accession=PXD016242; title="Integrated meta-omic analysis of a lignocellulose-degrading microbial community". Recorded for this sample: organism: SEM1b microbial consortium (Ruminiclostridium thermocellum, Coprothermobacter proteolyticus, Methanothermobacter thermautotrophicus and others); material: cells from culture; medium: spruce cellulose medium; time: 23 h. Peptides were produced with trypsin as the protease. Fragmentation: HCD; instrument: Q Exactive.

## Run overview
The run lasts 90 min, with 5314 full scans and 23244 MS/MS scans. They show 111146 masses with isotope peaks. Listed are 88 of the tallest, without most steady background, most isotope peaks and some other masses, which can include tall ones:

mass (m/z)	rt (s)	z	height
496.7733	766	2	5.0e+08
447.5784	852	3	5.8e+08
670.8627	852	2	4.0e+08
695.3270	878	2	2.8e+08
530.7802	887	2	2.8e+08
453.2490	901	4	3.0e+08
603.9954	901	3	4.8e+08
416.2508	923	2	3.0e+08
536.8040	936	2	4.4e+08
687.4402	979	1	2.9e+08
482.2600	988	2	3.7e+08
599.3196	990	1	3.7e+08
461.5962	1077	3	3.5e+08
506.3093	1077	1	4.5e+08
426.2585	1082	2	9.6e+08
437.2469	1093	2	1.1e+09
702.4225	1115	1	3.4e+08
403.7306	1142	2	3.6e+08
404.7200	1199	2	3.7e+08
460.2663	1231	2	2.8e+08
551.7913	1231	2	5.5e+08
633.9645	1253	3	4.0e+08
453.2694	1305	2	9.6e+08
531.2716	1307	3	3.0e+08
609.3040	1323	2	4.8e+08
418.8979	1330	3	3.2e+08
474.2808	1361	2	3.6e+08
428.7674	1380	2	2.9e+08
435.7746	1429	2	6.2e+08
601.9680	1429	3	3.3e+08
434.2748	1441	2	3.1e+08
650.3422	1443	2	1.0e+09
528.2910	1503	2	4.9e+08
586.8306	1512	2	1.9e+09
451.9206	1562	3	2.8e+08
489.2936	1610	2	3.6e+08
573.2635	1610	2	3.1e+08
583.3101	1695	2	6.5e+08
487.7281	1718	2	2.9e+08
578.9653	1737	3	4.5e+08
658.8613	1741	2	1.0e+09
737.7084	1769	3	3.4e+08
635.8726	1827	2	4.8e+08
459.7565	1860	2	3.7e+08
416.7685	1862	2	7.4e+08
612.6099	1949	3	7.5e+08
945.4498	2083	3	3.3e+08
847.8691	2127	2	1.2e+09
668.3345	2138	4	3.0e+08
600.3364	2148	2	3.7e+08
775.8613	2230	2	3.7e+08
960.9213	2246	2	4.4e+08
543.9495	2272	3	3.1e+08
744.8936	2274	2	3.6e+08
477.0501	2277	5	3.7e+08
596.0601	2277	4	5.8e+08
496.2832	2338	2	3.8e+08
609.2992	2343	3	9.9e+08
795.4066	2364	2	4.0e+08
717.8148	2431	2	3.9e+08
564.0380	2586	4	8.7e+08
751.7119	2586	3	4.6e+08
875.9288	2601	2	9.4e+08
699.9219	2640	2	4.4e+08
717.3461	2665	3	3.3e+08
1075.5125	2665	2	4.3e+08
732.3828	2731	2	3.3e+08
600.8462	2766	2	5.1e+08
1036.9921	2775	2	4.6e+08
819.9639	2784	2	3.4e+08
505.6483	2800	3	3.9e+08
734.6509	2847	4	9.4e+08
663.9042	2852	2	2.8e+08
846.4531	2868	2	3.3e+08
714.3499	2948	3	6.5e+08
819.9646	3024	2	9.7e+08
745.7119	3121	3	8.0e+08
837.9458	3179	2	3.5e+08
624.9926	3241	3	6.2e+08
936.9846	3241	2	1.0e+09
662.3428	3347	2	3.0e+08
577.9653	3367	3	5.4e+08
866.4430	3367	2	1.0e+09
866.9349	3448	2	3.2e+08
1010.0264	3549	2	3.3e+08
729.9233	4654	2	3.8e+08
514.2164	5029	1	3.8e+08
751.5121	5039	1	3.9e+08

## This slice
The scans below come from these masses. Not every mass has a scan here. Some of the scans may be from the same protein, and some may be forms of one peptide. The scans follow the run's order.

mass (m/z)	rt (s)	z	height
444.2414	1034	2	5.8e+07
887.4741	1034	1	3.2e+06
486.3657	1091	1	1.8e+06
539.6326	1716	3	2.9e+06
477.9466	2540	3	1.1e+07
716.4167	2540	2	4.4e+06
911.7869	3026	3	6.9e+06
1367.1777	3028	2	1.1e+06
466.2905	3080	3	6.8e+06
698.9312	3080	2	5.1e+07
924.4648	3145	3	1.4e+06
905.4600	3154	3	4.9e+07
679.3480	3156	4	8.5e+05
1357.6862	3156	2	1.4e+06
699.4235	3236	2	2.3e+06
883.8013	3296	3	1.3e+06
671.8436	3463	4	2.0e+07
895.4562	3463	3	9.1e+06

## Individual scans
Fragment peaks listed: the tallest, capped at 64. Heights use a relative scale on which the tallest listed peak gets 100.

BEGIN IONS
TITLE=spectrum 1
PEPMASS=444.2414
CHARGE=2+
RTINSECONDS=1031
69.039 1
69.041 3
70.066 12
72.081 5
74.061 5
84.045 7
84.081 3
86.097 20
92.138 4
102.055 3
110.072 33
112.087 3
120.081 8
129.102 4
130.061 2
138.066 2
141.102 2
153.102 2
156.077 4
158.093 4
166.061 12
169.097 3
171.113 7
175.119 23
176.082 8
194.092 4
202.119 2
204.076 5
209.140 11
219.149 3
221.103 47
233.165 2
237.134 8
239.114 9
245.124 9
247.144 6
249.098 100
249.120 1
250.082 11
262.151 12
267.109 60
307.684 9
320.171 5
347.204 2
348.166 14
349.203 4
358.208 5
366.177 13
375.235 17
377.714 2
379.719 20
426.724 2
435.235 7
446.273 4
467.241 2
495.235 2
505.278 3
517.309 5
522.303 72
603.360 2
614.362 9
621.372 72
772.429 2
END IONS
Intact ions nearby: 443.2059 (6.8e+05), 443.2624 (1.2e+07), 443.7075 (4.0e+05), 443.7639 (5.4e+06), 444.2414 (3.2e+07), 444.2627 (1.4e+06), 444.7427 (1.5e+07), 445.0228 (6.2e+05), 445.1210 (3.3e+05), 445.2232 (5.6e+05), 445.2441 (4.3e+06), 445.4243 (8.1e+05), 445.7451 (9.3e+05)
Fragment ions: {"y(1)+ +R": 175.12, "y(2)+ +S": 262.15, "y(3)+ +L": 375.24, "y(4)+ +F": 522.30, "y(5)+ +V": 621.37, "y(6)++ +H": 379.72, "b(2)+ +EH": 267.11, "b(3)+ +V": 366.18, "y(1)-NH3+": 158.09, "y(2)-NH3+": 245.12, "y(3)-NH3+": 358.21, "y(4)-NH3+": 505.28, "y(5)-H2O+": 603.36, "b(2)-H2O+": 249.10, "b(3)-H2O+": 348.17, "b(4)-H2O+": 495.24, "a(1)+": 102.06, "a(2)+": 239.11, "precursor-H2O++": 435.24, "int HV-CO": 209.14, "int VF-CO": 219.15, "int HV": 237.13, "int VF": 247.14, "immonium V": 72.08, "immonium E-H2O": 84.05, "immonium L/I": 86.10, "immonium H": 110.07, "immonium R-NH3": 112.09, "immonium F": 120.08}
First choice: EHVFLSR, 0.99
Another precursor seems to contribute: IGTPAVTAR, 2+, precursor 443.26. Ions: b(2)+ 171.11, y(3)+ 347.20, y(4)+ 446.27, y(5)+ 517.31, y(6)+ 614.36, y(8)+ 772.43

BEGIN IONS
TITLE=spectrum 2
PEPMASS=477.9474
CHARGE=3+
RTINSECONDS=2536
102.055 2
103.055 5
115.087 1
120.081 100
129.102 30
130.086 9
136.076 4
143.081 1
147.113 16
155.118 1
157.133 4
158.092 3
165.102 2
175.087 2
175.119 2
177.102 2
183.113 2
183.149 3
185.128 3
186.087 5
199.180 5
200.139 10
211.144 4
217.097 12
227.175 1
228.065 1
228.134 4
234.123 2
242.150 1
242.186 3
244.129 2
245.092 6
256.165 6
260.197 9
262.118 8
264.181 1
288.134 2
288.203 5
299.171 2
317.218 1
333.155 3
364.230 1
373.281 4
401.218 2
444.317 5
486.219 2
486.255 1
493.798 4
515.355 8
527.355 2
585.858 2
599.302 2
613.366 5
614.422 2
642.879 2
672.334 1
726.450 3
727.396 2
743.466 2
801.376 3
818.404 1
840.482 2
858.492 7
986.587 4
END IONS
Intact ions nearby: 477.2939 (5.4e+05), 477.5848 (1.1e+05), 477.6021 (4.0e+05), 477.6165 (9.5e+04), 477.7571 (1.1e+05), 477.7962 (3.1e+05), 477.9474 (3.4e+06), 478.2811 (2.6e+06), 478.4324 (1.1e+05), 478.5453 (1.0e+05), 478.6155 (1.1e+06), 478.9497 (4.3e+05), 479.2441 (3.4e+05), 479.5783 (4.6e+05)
Fragment ions: {"y(1)+ +K": 147.11, "y(2)+ +I": 260.20, "y(3)+ +L": 373.28, "y(4)+ +A": 444.32, "y(5)+ +A": 515.36, "y(6)+ +V": 614.42, "y(7)+ +E": 743.47, "y(8)+ +D": 858.49, "y(9)+ +K": 986.59, "y(9)++": 493.80, "y(11)++ +AL": 585.86, "y(12)++ +N": 642.88, "b(2)+ +FN": 262.12, "b(3)+ +A": 333.16, "b(7)+": 818.40, "y(1)-H2O+": 129.10, "y(1)-NH3+": 130.09, "y(2)-H2O+": 242.19, "y(8)-H2O+": 840.48, "b(2)-NH3+": 245.09, "b(6)-NH3+": 672.33, "b(7)-NH3+": 801.38, "a(2)+": 234.12, "int AA-CO": 115.09, "int AA": 143.08, "int AL-CO": 157.13, "int NA-CO": 158.09, "int AL": 185.13, "int NA": 186.09, "int LI-CO": 199.18, "int LI": 227.18, "int VAA": 242.15, "int KD": 244.13, "int AAL": 256.17, "int NAL": 299.17, "int LKDE": 486.26, "immonium E": 102.06, "immonium F": 120.08}
First choice: FNALKDEVAALIK, 0.99

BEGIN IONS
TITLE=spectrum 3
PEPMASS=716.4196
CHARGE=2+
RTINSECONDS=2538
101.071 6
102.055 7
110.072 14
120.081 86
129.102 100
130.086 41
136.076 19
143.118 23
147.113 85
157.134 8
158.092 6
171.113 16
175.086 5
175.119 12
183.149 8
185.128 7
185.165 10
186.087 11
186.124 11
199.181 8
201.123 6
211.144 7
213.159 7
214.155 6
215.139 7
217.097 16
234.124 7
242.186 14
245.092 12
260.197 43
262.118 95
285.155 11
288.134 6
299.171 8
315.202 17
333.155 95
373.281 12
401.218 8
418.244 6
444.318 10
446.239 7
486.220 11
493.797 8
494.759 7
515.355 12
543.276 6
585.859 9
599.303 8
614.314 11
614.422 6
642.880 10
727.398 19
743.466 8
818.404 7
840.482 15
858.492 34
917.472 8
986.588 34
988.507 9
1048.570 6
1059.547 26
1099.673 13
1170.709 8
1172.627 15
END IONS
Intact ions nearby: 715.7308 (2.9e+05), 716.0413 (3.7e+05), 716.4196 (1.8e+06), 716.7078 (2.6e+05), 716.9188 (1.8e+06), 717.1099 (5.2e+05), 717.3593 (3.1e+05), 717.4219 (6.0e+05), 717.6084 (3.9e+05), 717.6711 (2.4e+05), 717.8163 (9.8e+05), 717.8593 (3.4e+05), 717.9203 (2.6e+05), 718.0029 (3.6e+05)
Same neutral mass as scan 2, at another charge and at about the same time. Recurring here: scan 2's y(5)+, y(6)+, y(7)+, y(8)+, y(9)+, y(9)++, y(11)++ and y(12)++.
Fragment ions: {"y(1)+ +K": 147.11, "y(2)+ +I": 260.20, "y(3)+ +L": 373.28, "y(4)+ +A": 444.32, "y(5)+ +A": 515.36, "y(6)+ +V": 614.42, "y(7)+ +E": 743.47, "y(8)+ +D": 858.49, "y(9)+ +K": 986.59, "y(9)++": 493.80, "y(10)+ +L": 1099.67, "y(11)+ +A": 1170.71, "y(11)++": 585.86, "y(12)++ +N": 642.88, "b(2)+ +FN": 262.12, "b(3)+ +A": 333.16, "b(4)+ +L": 446.24, "b(7)+ +KDE": 818.40, "b(8)+ +V": 917.47, "b(9)+ +A": 988.51, "b(9)++": 494.76, "b(10)+ +A": 1059.55, "b(11)+ +L": 1172.63, "y(1)-H2O+": 129.10, "y(1)-NH3+": 130.09, "y(2)-H2O+": 242.19, "y(8)-H2O+": 840.48, "b(2)-NH3+": 245.09, "a(2)+": 234.12, "a(4)+": 418.24, "int VA-CO": 143.12, "int AL-CO": 157.13, "int NA-CO": 158.09, "int VA": 171.11, "int AL": 185.13, "int NA": 186.09, "int NAL": 299.17, "immonium E": 102.06, "immonium F": 120.08}
First choice: FNALKDEVAALIK, 0.99

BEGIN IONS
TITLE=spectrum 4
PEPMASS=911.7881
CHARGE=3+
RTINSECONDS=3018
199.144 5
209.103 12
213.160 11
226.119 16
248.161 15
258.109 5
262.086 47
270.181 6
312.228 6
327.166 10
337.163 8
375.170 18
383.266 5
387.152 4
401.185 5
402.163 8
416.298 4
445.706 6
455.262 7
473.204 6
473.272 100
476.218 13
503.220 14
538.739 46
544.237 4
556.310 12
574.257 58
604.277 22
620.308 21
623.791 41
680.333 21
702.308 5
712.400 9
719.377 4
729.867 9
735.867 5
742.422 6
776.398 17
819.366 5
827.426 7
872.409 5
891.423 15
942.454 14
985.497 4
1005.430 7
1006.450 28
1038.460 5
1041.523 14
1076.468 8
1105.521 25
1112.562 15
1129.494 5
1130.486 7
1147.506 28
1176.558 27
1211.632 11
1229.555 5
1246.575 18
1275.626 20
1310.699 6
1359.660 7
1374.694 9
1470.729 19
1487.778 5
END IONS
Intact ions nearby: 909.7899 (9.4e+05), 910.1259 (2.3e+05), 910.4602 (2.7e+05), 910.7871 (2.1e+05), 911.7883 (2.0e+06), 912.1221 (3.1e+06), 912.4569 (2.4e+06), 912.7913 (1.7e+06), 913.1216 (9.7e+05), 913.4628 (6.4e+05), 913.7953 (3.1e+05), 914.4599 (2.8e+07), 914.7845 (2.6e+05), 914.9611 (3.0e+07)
Fragment ions: {"y(2)+ +TK": 248.16, "y(4)+ +PQ": 473.27, "y(5)+ +M(+15.99)": 620.31, "y(6)+ +V": 719.38, "y(7)+ +G": 776.40, "y(8)+ +D": 891.42, "y(9)+ +D": 1006.45, "y(10)+ +V": 1105.52, "y(11)+ +A": 1176.56, "y(12)+ +V": 1275.63, "y(13)+ +V": 1374.69, "y(14)+ +L": 1487.78, "b(2)+ +NM(+15.99)": 262.09, "b(3)+ +I": 375.17, "b(4)+ +T": 476.22, "b(6)+ +GA": 604.28, "b(8)+ +SQ": 819.37, "b(10)+ +AD": 1005.43, "b(11)+ +A": 1076.47, "b(12)+ +A": 1147.51, "b(13)+ +V": 1246.58, "b(14)+ +L": 1359.66, "y(4)-H2O+": 455.26, "y(5)-CH4SO+": 556.31, "y(7)-CH4SO+": 712.40, "y(8)-CH4SO+": 827.43, "y(9)-CH4SO+": 942.45, "y(10)-CH4SO+": 1041.52, "y(11)-CH4SO+": 1112.56, "y(12)-CH4SO+": 1211.63, "y(13)-CH4SO+": 1310.70, "b(12)-H2O+": 1129.49, "b(12)-NH3+": 1130.49, "b(13)-NH3+": 1229.56, "int VV": 199.14, "int VL": 213.16, "int PQ": 226.12, "int ADA": 258.11, "int VVA": 270.18, "int VLV": 312.23, "int PQT": 327.17, "int AVLV": 383.27, "int VDDG": 387.15, "int GVM(+15.99)P": 401.19, "int SQAD": 402.16}
First choice: NM(+15.99)ITGASQADAAVLVVAVDDGVM(+15.99)PQTK, 0.99

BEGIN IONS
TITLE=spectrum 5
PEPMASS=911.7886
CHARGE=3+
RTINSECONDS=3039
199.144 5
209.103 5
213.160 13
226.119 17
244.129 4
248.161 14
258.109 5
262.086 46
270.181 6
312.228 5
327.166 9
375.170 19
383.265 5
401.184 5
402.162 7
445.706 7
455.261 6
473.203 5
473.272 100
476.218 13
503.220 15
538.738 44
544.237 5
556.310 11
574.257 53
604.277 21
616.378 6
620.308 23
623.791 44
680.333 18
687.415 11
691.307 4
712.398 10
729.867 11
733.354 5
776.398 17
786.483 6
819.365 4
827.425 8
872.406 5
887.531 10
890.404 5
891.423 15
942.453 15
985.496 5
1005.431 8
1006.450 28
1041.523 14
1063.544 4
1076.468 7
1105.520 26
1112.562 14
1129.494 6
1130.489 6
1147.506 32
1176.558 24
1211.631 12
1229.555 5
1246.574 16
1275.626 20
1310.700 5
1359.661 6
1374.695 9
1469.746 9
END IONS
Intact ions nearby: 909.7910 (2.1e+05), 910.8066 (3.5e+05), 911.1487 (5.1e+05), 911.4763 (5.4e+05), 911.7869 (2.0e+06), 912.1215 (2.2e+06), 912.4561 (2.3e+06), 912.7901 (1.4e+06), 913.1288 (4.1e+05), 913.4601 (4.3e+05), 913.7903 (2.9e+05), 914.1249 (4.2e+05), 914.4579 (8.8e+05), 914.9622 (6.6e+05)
The same precursor as scan 4 and at about the same time. Shared peaks include that scan's y(5)+, y(7)+, y(8)+, y(9)+, y(10)+, y(11)+, y(12)+ and y(13)+.
Fragment ions: {"y(2)+ +TK": 248.16, "y(4)+ +PQ": 473.27, "y(5)+ +M(+15.99)": 620.31, "y(7)+ +GV": 776.40, "y(8)+ +D": 891.42, "y(9)+ +D": 1006.45, "y(10)+ +V": 1105.52, "y(11)+ +A": 1176.56, "y(12)+ +V": 1275.63, "y(13)+ +V": 1374.70, "b(2)+ +NM(+15.99)": 262.09, "b(3)+ +I": 375.17, "b(4)+ +T": 476.22, "b(6)+ +GA": 604.28, "b(7)+ +S": 691.31, "b(8)+ +Q": 819.37, "b(9)+ +A": 890.40, "b(10)+ +D": 1005.43, "b(11)+ +A": 1076.47, "b(12)+ +A": 1147.51, "b(13)+ +V": 1246.57, "b(14)+ +L": 1359.66, "y(4)-H2O+": 455.26, "y(5)-CH4SO+": 556.31, "y(7)-CH4SO+": 712.40, "y(8)-CH4SO+": 827.43, "y(9)-CH4SO+": 942.45, "y(10)-CH4SO+": 1041.52, "y(11)-CH4SO+": 1112.56, "y(12)-CH4SO+": 1211.63, "y(13)-CH4SO+": 1310.70, "b(12)-H2O+": 1129.49, "b(12)-NH3+": 1130.49, "b(13)-NH3+": 1229.56, "int VV": 199.14, "int VL": 213.16, "int PQ": 226.12, "int ADA": 258.11, "int VVA": 270.18, "int VLV": 312.23, "int PQT": 327.17, "int AVLV": 383.27, "int GVM(+15.99)P": 401.18, "int SQAD": 402.16}
First choice: NM(+15.99)ITGASQADAAVLVVAVDDGVM(+15.99)PQTK, 0.99

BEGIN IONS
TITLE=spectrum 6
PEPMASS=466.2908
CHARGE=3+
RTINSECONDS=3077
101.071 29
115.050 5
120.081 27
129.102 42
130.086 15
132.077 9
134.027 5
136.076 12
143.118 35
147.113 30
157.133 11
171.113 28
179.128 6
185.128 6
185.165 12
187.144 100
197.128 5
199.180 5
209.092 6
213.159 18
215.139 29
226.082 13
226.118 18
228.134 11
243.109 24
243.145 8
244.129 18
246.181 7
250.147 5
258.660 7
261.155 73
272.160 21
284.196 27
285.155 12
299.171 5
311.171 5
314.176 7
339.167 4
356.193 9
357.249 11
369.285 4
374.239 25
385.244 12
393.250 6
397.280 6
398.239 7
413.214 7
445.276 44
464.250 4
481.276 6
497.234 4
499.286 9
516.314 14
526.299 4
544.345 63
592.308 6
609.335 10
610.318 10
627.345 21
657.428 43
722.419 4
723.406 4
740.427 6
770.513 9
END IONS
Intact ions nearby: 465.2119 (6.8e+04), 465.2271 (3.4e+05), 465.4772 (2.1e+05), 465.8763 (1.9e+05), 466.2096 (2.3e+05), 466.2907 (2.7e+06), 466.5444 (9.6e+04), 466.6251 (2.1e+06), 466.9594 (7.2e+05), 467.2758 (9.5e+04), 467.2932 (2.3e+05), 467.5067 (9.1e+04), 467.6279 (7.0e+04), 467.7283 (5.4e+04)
Fragment ions: {"y(1)+ +K": 147.11, "y(2)+ +N": 261.16, "y(3)+ +I": 374.24, "y(4)+ +A": 445.28, "y(5)+ +V": 544.35, "y(6)+ +I": 657.43, "y(7)+ +L": 770.51, "b(2)+ +TL": 215.14, "b(3)+ +G": 272.16, "b(4)+ +I": 385.24, "b(5)+ +N": 499.29, "b(6)+ +Q": 627.35, "b(7)+ +L": 740.43, "y(1)-H2O+": 129.10, "y(1)-NH3+": 130.09, "y(2)-H2O+": 243.15, "y(2)-NH3+": 244.13, "b(2)-H2O+": 197.13, "b(5)-H2O+": 481.28, "b(6)-H2O+": 609.34, "b(6)-NH3+": 610.32, "b(7)-H2O+": 722.42, "b(7)-NH3+": 723.41, "a(2)+": 187.14, "a(4)+": 357.25, "int LG-CO": 143.12, "int AI-CO": 157.13, "int LG": 171.11, "int AI": 185.13, "int IV-CO": 185.17, "int IV": 213.16, "int IN": 228.13, "int NQ": 243.11, "int LGI": 284.20, "int GIN": 285.16, "int AIN": 299.17, "int INQ": 356.19, "int LIVA": 397.28, "int LGIN": 398.24, "int GINQ": 413.21, "immonium Q": 101.07}
First choice: TLGINQLIVAINK, 0.99

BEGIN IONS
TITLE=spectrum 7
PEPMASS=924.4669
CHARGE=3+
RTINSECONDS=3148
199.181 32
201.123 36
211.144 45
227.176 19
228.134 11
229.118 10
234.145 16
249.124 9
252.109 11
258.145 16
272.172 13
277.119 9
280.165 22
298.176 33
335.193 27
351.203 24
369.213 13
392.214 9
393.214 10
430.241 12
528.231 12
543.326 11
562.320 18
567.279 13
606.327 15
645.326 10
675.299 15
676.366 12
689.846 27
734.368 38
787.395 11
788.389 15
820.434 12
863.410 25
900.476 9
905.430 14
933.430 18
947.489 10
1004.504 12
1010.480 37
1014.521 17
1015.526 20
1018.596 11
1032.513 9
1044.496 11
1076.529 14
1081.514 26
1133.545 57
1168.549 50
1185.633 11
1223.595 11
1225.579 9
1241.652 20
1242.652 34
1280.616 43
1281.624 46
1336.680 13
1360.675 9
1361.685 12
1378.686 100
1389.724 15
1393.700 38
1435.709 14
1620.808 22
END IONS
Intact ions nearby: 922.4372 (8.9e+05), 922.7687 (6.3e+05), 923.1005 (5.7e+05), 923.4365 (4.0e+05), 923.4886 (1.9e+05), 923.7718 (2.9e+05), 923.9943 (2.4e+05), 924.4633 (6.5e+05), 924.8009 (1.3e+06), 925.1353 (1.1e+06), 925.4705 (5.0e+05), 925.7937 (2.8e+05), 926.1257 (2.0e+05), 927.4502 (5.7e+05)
Fragment ions: {"y(2)+ +SK": 234.15, "y(3)+ +T": 335.19, "y(5)+ +NI": 562.32, "y(7)+ +GD": 734.37, "y(8)+ +E": 863.41, "y(9)+ +F": 1010.48, "y(10)+ +A": 1081.51, "y(11)+ +S": 1168.55, "y(12)+ +L": 1281.62, "y(13)+ +P": 1378.69, "y(13)++": 689.85, "b(2)+ +TV": 201.12, "b(3)+ +G": 258.15, "b(5)+ +YK(+57.02)": 606.33, "b(8)+ +PSD": 905.43, "b(9)+ +V": 1004.50, "b(10)+ +E": 1133.55, "b(10)++": 567.28, "b(11)+ +F": 1280.62, "b(12)+ +I": 1393.70, "y(13)-H2O+": 1360.68, "int IP": 211.14, "int NI": 228.13, "int VE": 229.12, "int EF-CO": 249.12, "int EF": 277.12, "int PLS-H2O": 280.17, "int PLS": 298.18, "int PLSA": 369.21, "int PSDVE": 528.23, "int PLSAFE": 645.33, "int PSDVEF": 675.30, "y(13)-H2O+ M+1": 1361.69}
First choice: TVGYK(+57.02)PSDVEFIPLSAFEGDNITSK, 0.70

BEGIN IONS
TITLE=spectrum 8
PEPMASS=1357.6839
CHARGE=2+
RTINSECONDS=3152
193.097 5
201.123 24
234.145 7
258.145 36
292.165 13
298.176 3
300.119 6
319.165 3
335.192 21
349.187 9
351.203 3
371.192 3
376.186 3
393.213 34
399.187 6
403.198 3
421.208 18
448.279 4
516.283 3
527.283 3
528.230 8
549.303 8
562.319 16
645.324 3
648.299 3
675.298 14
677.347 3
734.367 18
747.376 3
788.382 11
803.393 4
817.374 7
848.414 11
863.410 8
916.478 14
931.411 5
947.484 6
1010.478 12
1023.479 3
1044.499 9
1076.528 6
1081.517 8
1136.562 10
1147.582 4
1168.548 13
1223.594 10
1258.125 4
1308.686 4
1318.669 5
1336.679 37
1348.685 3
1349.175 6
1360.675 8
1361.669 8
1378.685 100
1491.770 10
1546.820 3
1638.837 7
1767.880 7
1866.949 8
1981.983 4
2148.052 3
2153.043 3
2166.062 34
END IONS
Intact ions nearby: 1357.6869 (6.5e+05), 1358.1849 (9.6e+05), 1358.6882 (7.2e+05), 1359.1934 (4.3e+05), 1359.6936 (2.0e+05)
Fragment ions: {"y(2)+ +SK": 234.15, "y(3)+ +T": 335.19, "y(4)+ +I": 448.28, "y(5)+ +N": 562.32, "y(6)+ +D": 677.35, "y(7)+ +G": 734.37, "y(8)+ +E": 863.41, "y(9)+ +F": 1010.48, "y(10)+ +A": 1081.52, "y(11)+ +S": 1168.55, "y(13)+ +PL": 1378.69, "y(14)+ +I": 1491.77, "y(15)+ +F": 1638.84, "y(16)+ +E": 1767.88, "y(17)+ +V": 1866.95, "y(18)+ +D": 1981.98, "y(20)+ +PS": 2166.06, "y(21)++ +K": 1147.58, "b(2)+ +TV": 201.12, "b(3)+ +G": 258.15, "b(4)+ +Y": 421.21, "b(5)+ +K": 549.30, "b(8)+ +PSD": 848.41, "b(9)+ +V": 947.48, "b(10)+ +E": 1076.53, "b(11)+ +F": 1223.59, "b(12)+ +I": 1336.68, "b(14)+ +PL": 1546.82, "b(20)+": 2153.04, "y(13)-H2O+": 1360.68, "y(13)-NH3+": 1361.67, "y(20)-H2O+": 2148.05, "b(4)-H2O+": 403.20, "b(12)-H2O+": 1318.67, "a(4)+": 393.21, "a(12)+": 1308.69, "precursor-H2O++": 1348.69, "precursor-NH3++": 1349.18, "int YK": 292.17, "int PLS": 298.18, "int PSD": 300.12, "int GYK": 349.19, "int VEF": 376.19, "int PSDV": 399.19, "int PLSAF": 516.28, "int PSDVE": 528.23, "int PLSAFE": 645.32, "int PSDVEF": 675.30}
First choice: TVGYKPSDVEFIPLSAFEGDNITSK, 0.99

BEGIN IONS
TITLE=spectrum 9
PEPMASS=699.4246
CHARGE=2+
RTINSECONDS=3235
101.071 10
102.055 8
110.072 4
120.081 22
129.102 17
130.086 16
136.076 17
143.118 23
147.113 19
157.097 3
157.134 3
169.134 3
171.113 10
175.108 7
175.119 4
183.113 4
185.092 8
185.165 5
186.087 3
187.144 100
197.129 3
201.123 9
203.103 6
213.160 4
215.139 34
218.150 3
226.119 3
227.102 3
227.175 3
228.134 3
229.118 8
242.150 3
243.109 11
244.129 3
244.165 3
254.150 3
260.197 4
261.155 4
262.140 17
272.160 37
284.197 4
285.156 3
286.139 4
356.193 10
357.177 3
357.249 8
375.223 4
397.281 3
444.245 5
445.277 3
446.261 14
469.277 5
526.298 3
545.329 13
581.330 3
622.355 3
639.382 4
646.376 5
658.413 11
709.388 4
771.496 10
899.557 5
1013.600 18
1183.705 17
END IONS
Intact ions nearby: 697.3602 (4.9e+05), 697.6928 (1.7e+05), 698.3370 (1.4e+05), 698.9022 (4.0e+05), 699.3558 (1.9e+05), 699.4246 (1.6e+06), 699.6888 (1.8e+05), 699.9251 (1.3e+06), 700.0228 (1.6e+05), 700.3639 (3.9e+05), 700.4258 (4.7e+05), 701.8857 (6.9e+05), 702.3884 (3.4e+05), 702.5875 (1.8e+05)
Against scan 6, the neutral mass is about 0.98 Da heavier. Recurring here: scan 6's b(2)+, b(3)+ and y(1)+. Shifted by that mass: that scan's y(2)+ to 262.14, y(3)+ to 375.22, y(4)+ to 446.26, y(5)+ to 545.33, y(6)+ to 658.41.
Fragment ions: {"y(1)+ +K": 147.11, "y(2)+ +N(+0.98)": 262.14, "y(3)+ +I": 375.22, "y(4)+ +A": 446.26, "y(5)+ +V": 545.33, "y(6)+ +I": 658.41, "y(7)+ +L": 771.50, "y(8)+ +Q": 899.56, "y(9)+ +N": 1013.60, "y(11)+ +GI": 1183.71, "b(2)+ +TL": 215.14, "b(3)+ +G": 272.16, "y(1)-H2O+": 129.10, "y(1)-NH3+": 130.09, "y(2)-H2O+": 244.13, "b(2)-H2O+": 197.13, "b(3)-H2O+": 254.15, "a(2)+": 187.14, "a(3)+": 244.17, "int LG-CO": 143.12, "int LG": 171.11, "int IV-CO": 185.17, "int IN(+0.98)-CO": 201.12, "int IV": 213.16, "int LI": 227.18, "int IN": 228.13, "int IN(+0.98)": 229.12, "int QL": 242.15, "int NQ": 243.11, "int LGI": 284.20, "int GIN": 285.16, "int INQ": 356.19, "int LIVA": 397.28, "int INQL": 469.28, "immonium Q": 101.07}
First choice: TLGINQLIVAIN(+0.98)K, 0.98

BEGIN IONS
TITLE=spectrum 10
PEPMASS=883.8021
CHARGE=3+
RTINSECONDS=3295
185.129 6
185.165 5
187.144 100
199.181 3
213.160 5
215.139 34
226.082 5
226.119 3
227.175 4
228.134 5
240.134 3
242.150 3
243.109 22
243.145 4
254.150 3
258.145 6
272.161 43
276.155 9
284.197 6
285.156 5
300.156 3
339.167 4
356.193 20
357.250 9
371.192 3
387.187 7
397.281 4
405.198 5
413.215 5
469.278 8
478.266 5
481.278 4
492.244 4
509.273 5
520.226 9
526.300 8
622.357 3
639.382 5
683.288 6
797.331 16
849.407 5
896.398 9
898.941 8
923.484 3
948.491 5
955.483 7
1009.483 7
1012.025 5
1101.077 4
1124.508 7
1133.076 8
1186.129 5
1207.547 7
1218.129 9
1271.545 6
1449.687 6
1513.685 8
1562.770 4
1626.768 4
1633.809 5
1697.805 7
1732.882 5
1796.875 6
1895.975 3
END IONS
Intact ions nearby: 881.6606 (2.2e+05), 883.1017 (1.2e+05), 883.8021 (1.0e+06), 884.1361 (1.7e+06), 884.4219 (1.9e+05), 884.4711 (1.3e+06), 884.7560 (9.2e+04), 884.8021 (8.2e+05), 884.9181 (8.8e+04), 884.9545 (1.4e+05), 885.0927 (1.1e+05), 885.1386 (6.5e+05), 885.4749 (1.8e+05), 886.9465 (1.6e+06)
Against scan 6, the neutral mass is about 1252.53 Da heavier. Recurring here: scan 6's b(2)+ and b(3)+. Moved by the same mass: scan 6's y(2)+ to 1513.69 (y(12)+ here), y(3)+ to 1626.77 (y(13)+ here), y(4)+ to 1697.81 (y(14)+ here), y(5)+ to 1796.88 (y(15)+ here).
Fragment ions: {"y(2)+ +EK": 276.16, "y(3)+ +E": 405.20, "y(4)+ +D": 520.23, "y(5)+ +Y": 683.29, "y(6)+ +N": 797.33, "y(7)+ +V": 896.40, "y(8)+ +L": 1009.48, "y(9)+ +D": 1124.51, "y(10)+ +M(+15.99)": 1271.55, "y(12)+ +NK": 1513.69, "y(13)+ +I": 1626.77, "y(14)+ +A": 1697.81, "y(14)++": 849.41, "y(15)+ +V": 1796.88, "y(15)++": 898.94, "y(16)++ +I": 955.48, "y(17)++ +L": 1012.03, "y(19)++ +NQ": 1133.08, "y(21)++ +GI": 1218.13, "b(2)+ +TL": 215.14, "b(3)+ +G": 272.16, "y(2)-H2O+": 258.15, "y(3)-H2O+": 387.19, "y(10)-CH4SO+": 1207.55, "y(12)-CH4SO+": 1449.69, "y(13)-CH4SO+": 1562.77, "y(14)-CH4SO+": 1633.81, "y(15)-CH4SO+": 1732.88, "y(16)-CH4SO++": 923.48, "y(19)-CH4SO++": 1101.08, "y(21)-CH4SO++": 1186.13, "b(3)-H2O+": 254.15, "b(5)-H2O+": 481.28, "a(2)+": 187.14, "int AI": 185.13, "int IV-CO": 185.17, "int LI-CO": 199.18, "int IV": 213.16, "int LI": 227.18, "int IN": 228.13, "int QL": 242.15, "int NQ": 243.11, "int NK": 243.15, "int LGI": 284.20, "int GIN": 285.16, "int INQ": 356.19, "int LIVA": 397.28, "int GINQ": 413.22, "int INQL": 469.28}
First choice: TLGINQLIVAINKM(+15.99)DLVNYDEEK, 0.99

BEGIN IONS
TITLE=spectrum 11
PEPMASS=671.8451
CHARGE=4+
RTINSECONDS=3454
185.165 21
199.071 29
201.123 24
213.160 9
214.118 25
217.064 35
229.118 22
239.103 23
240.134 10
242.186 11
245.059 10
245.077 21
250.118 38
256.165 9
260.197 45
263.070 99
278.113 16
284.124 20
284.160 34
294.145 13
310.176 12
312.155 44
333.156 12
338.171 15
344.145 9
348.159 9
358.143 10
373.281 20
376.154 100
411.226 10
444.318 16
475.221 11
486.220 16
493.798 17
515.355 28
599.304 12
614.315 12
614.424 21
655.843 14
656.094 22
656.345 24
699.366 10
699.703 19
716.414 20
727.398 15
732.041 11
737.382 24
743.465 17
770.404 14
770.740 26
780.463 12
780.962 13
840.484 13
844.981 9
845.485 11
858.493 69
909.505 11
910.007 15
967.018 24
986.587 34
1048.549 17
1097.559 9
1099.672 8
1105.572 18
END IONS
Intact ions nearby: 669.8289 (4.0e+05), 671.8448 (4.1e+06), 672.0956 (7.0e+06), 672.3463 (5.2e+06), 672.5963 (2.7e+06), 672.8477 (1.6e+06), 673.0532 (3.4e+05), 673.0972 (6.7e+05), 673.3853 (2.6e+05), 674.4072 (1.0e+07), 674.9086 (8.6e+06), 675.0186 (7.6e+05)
Relative to scan 3, this peptide measures about 1252.53 Da heavier. The peaks in common include that scan's y(4)+, y(5)+, y(6)+, y(7)+, y(8)+, y(9)+, y(9)++ and y(10)+.
Fragment ions: {"y(2)+ +IK": 260.20, "y(3)+ +L": 373.28, "y(4)+ +A": 444.32, "y(5)+ +A": 515.36, "y(6)+ +V": 614.42, "y(7)+ +E": 743.47, "y(8)+ +D": 858.49, "y(9)+ +K": 986.59, "y(9)++": 493.80, "y(10)+ +L": 1099.67, "y(13)++ +FNA": 716.41, "y(14)++ +K": 780.46, "y(15)++ +E": 844.98, "y(16)++ +E": 909.51, "y(17)++ +D": 967.02, "y(18)++ +Y": 1048.55, "y(18)+++": 699.37, "y(19)++ +N": 1105.57, "y(19)+++": 737.38, "y(20)+++ +V": 770.40, "b(2)+ +M(+15.99)D": 263.07, "b(3)+ +L": 376.15, "b(4)+ +V": 475.22, "y(2)-H2O+": 242.19, "y(8)-H2O+": 840.48, "b(2)-CH4SO+": 199.07, "b(2)-H2O+": 245.06, "b(3)-CH4SO+": 312.16, "b(3)-H2O+": 358.14, "b(4)-CH4SO+": 411.23, "a(3)+": 348.16, "precursor-CH4SO++++": 655.84, "int LV-CO": 185.17, "int DL-CO": 201.12, "int LV": 213.16, "int VN": 214.12, "int DL": 229.12, "int DE": 245.08, "int NY-CO": 250.12, "int AAL": 256.17, "int NY": 278.11, "int FNA": 333.16, "int DEV": 344.15, "precursor-CH4SO++++ M+1": 656.09, "precursor-CH4SO++++ M+2": 656.35, "y(18)+++ M+1": 699.70, "y(20)+++ M+1": 770.74, "y(14)++ M+1": 780.96, "y(15)++ M+1": 845.49, "y(16)++ M+1": 910.01}
First choice: M(+15.99)DLVNYDEEKFNALKDEVAALIK, 0.99

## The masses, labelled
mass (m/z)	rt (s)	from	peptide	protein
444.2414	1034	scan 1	EHVFLSR	tuf
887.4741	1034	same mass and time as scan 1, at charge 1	EHVFLSR	tuf
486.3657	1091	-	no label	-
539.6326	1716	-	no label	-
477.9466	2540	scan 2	FNALKDEVAALIK	tuf
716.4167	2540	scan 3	FNALKDEVAALIK	tuf
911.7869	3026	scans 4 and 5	NM(+15.99)ITGASQADAAVLVVAVDDGVM(+15.99)PQTK	tuf
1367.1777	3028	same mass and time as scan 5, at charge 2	NM(+15.99)ITGASQADAAVLVVAVDDGVM(+15.99)PQTK	tuf
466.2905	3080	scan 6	TLGINQLIVAINK	tuf
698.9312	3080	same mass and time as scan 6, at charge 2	TLGINQLIVAINK	tuf
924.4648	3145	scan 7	TVGYK(+57.02)PSDVEFIPLSAFEGDNITSK (uncertain)	tuf, if the peptide is right
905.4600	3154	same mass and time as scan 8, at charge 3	TVGYKPSDVEFIPLSAFEGDNITSK	tuf
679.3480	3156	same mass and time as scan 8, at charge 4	TVGYKPSDVEFIPLSAFEGDNITSK	tuf
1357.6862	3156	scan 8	TVGYKPSDVEFIPLSAFEGDNITSK	tuf
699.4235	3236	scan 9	TLGINQLIVAIN(+0.98)K	tuf
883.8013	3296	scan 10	TLGINQLIVAINKM(+15.99)DLVNYDEEK	tuf
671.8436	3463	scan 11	M(+15.99)DLVNYDEEKFNALKDEVAALIK	tuf
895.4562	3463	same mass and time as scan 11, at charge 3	M(+15.99)DLVNYDEEKFNALKDEVAALIK	tuf

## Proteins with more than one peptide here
- Scans 1, 2, 3, 4, 5, 6, 8, 9, 10 and 11: 7 peptides of Elongation factor 1-alpha (tuf, O27132, Methanothermobacter thermautotrophicus). These scans cover residues 91-185 of its 413 residues. Scan 7 may belong here too.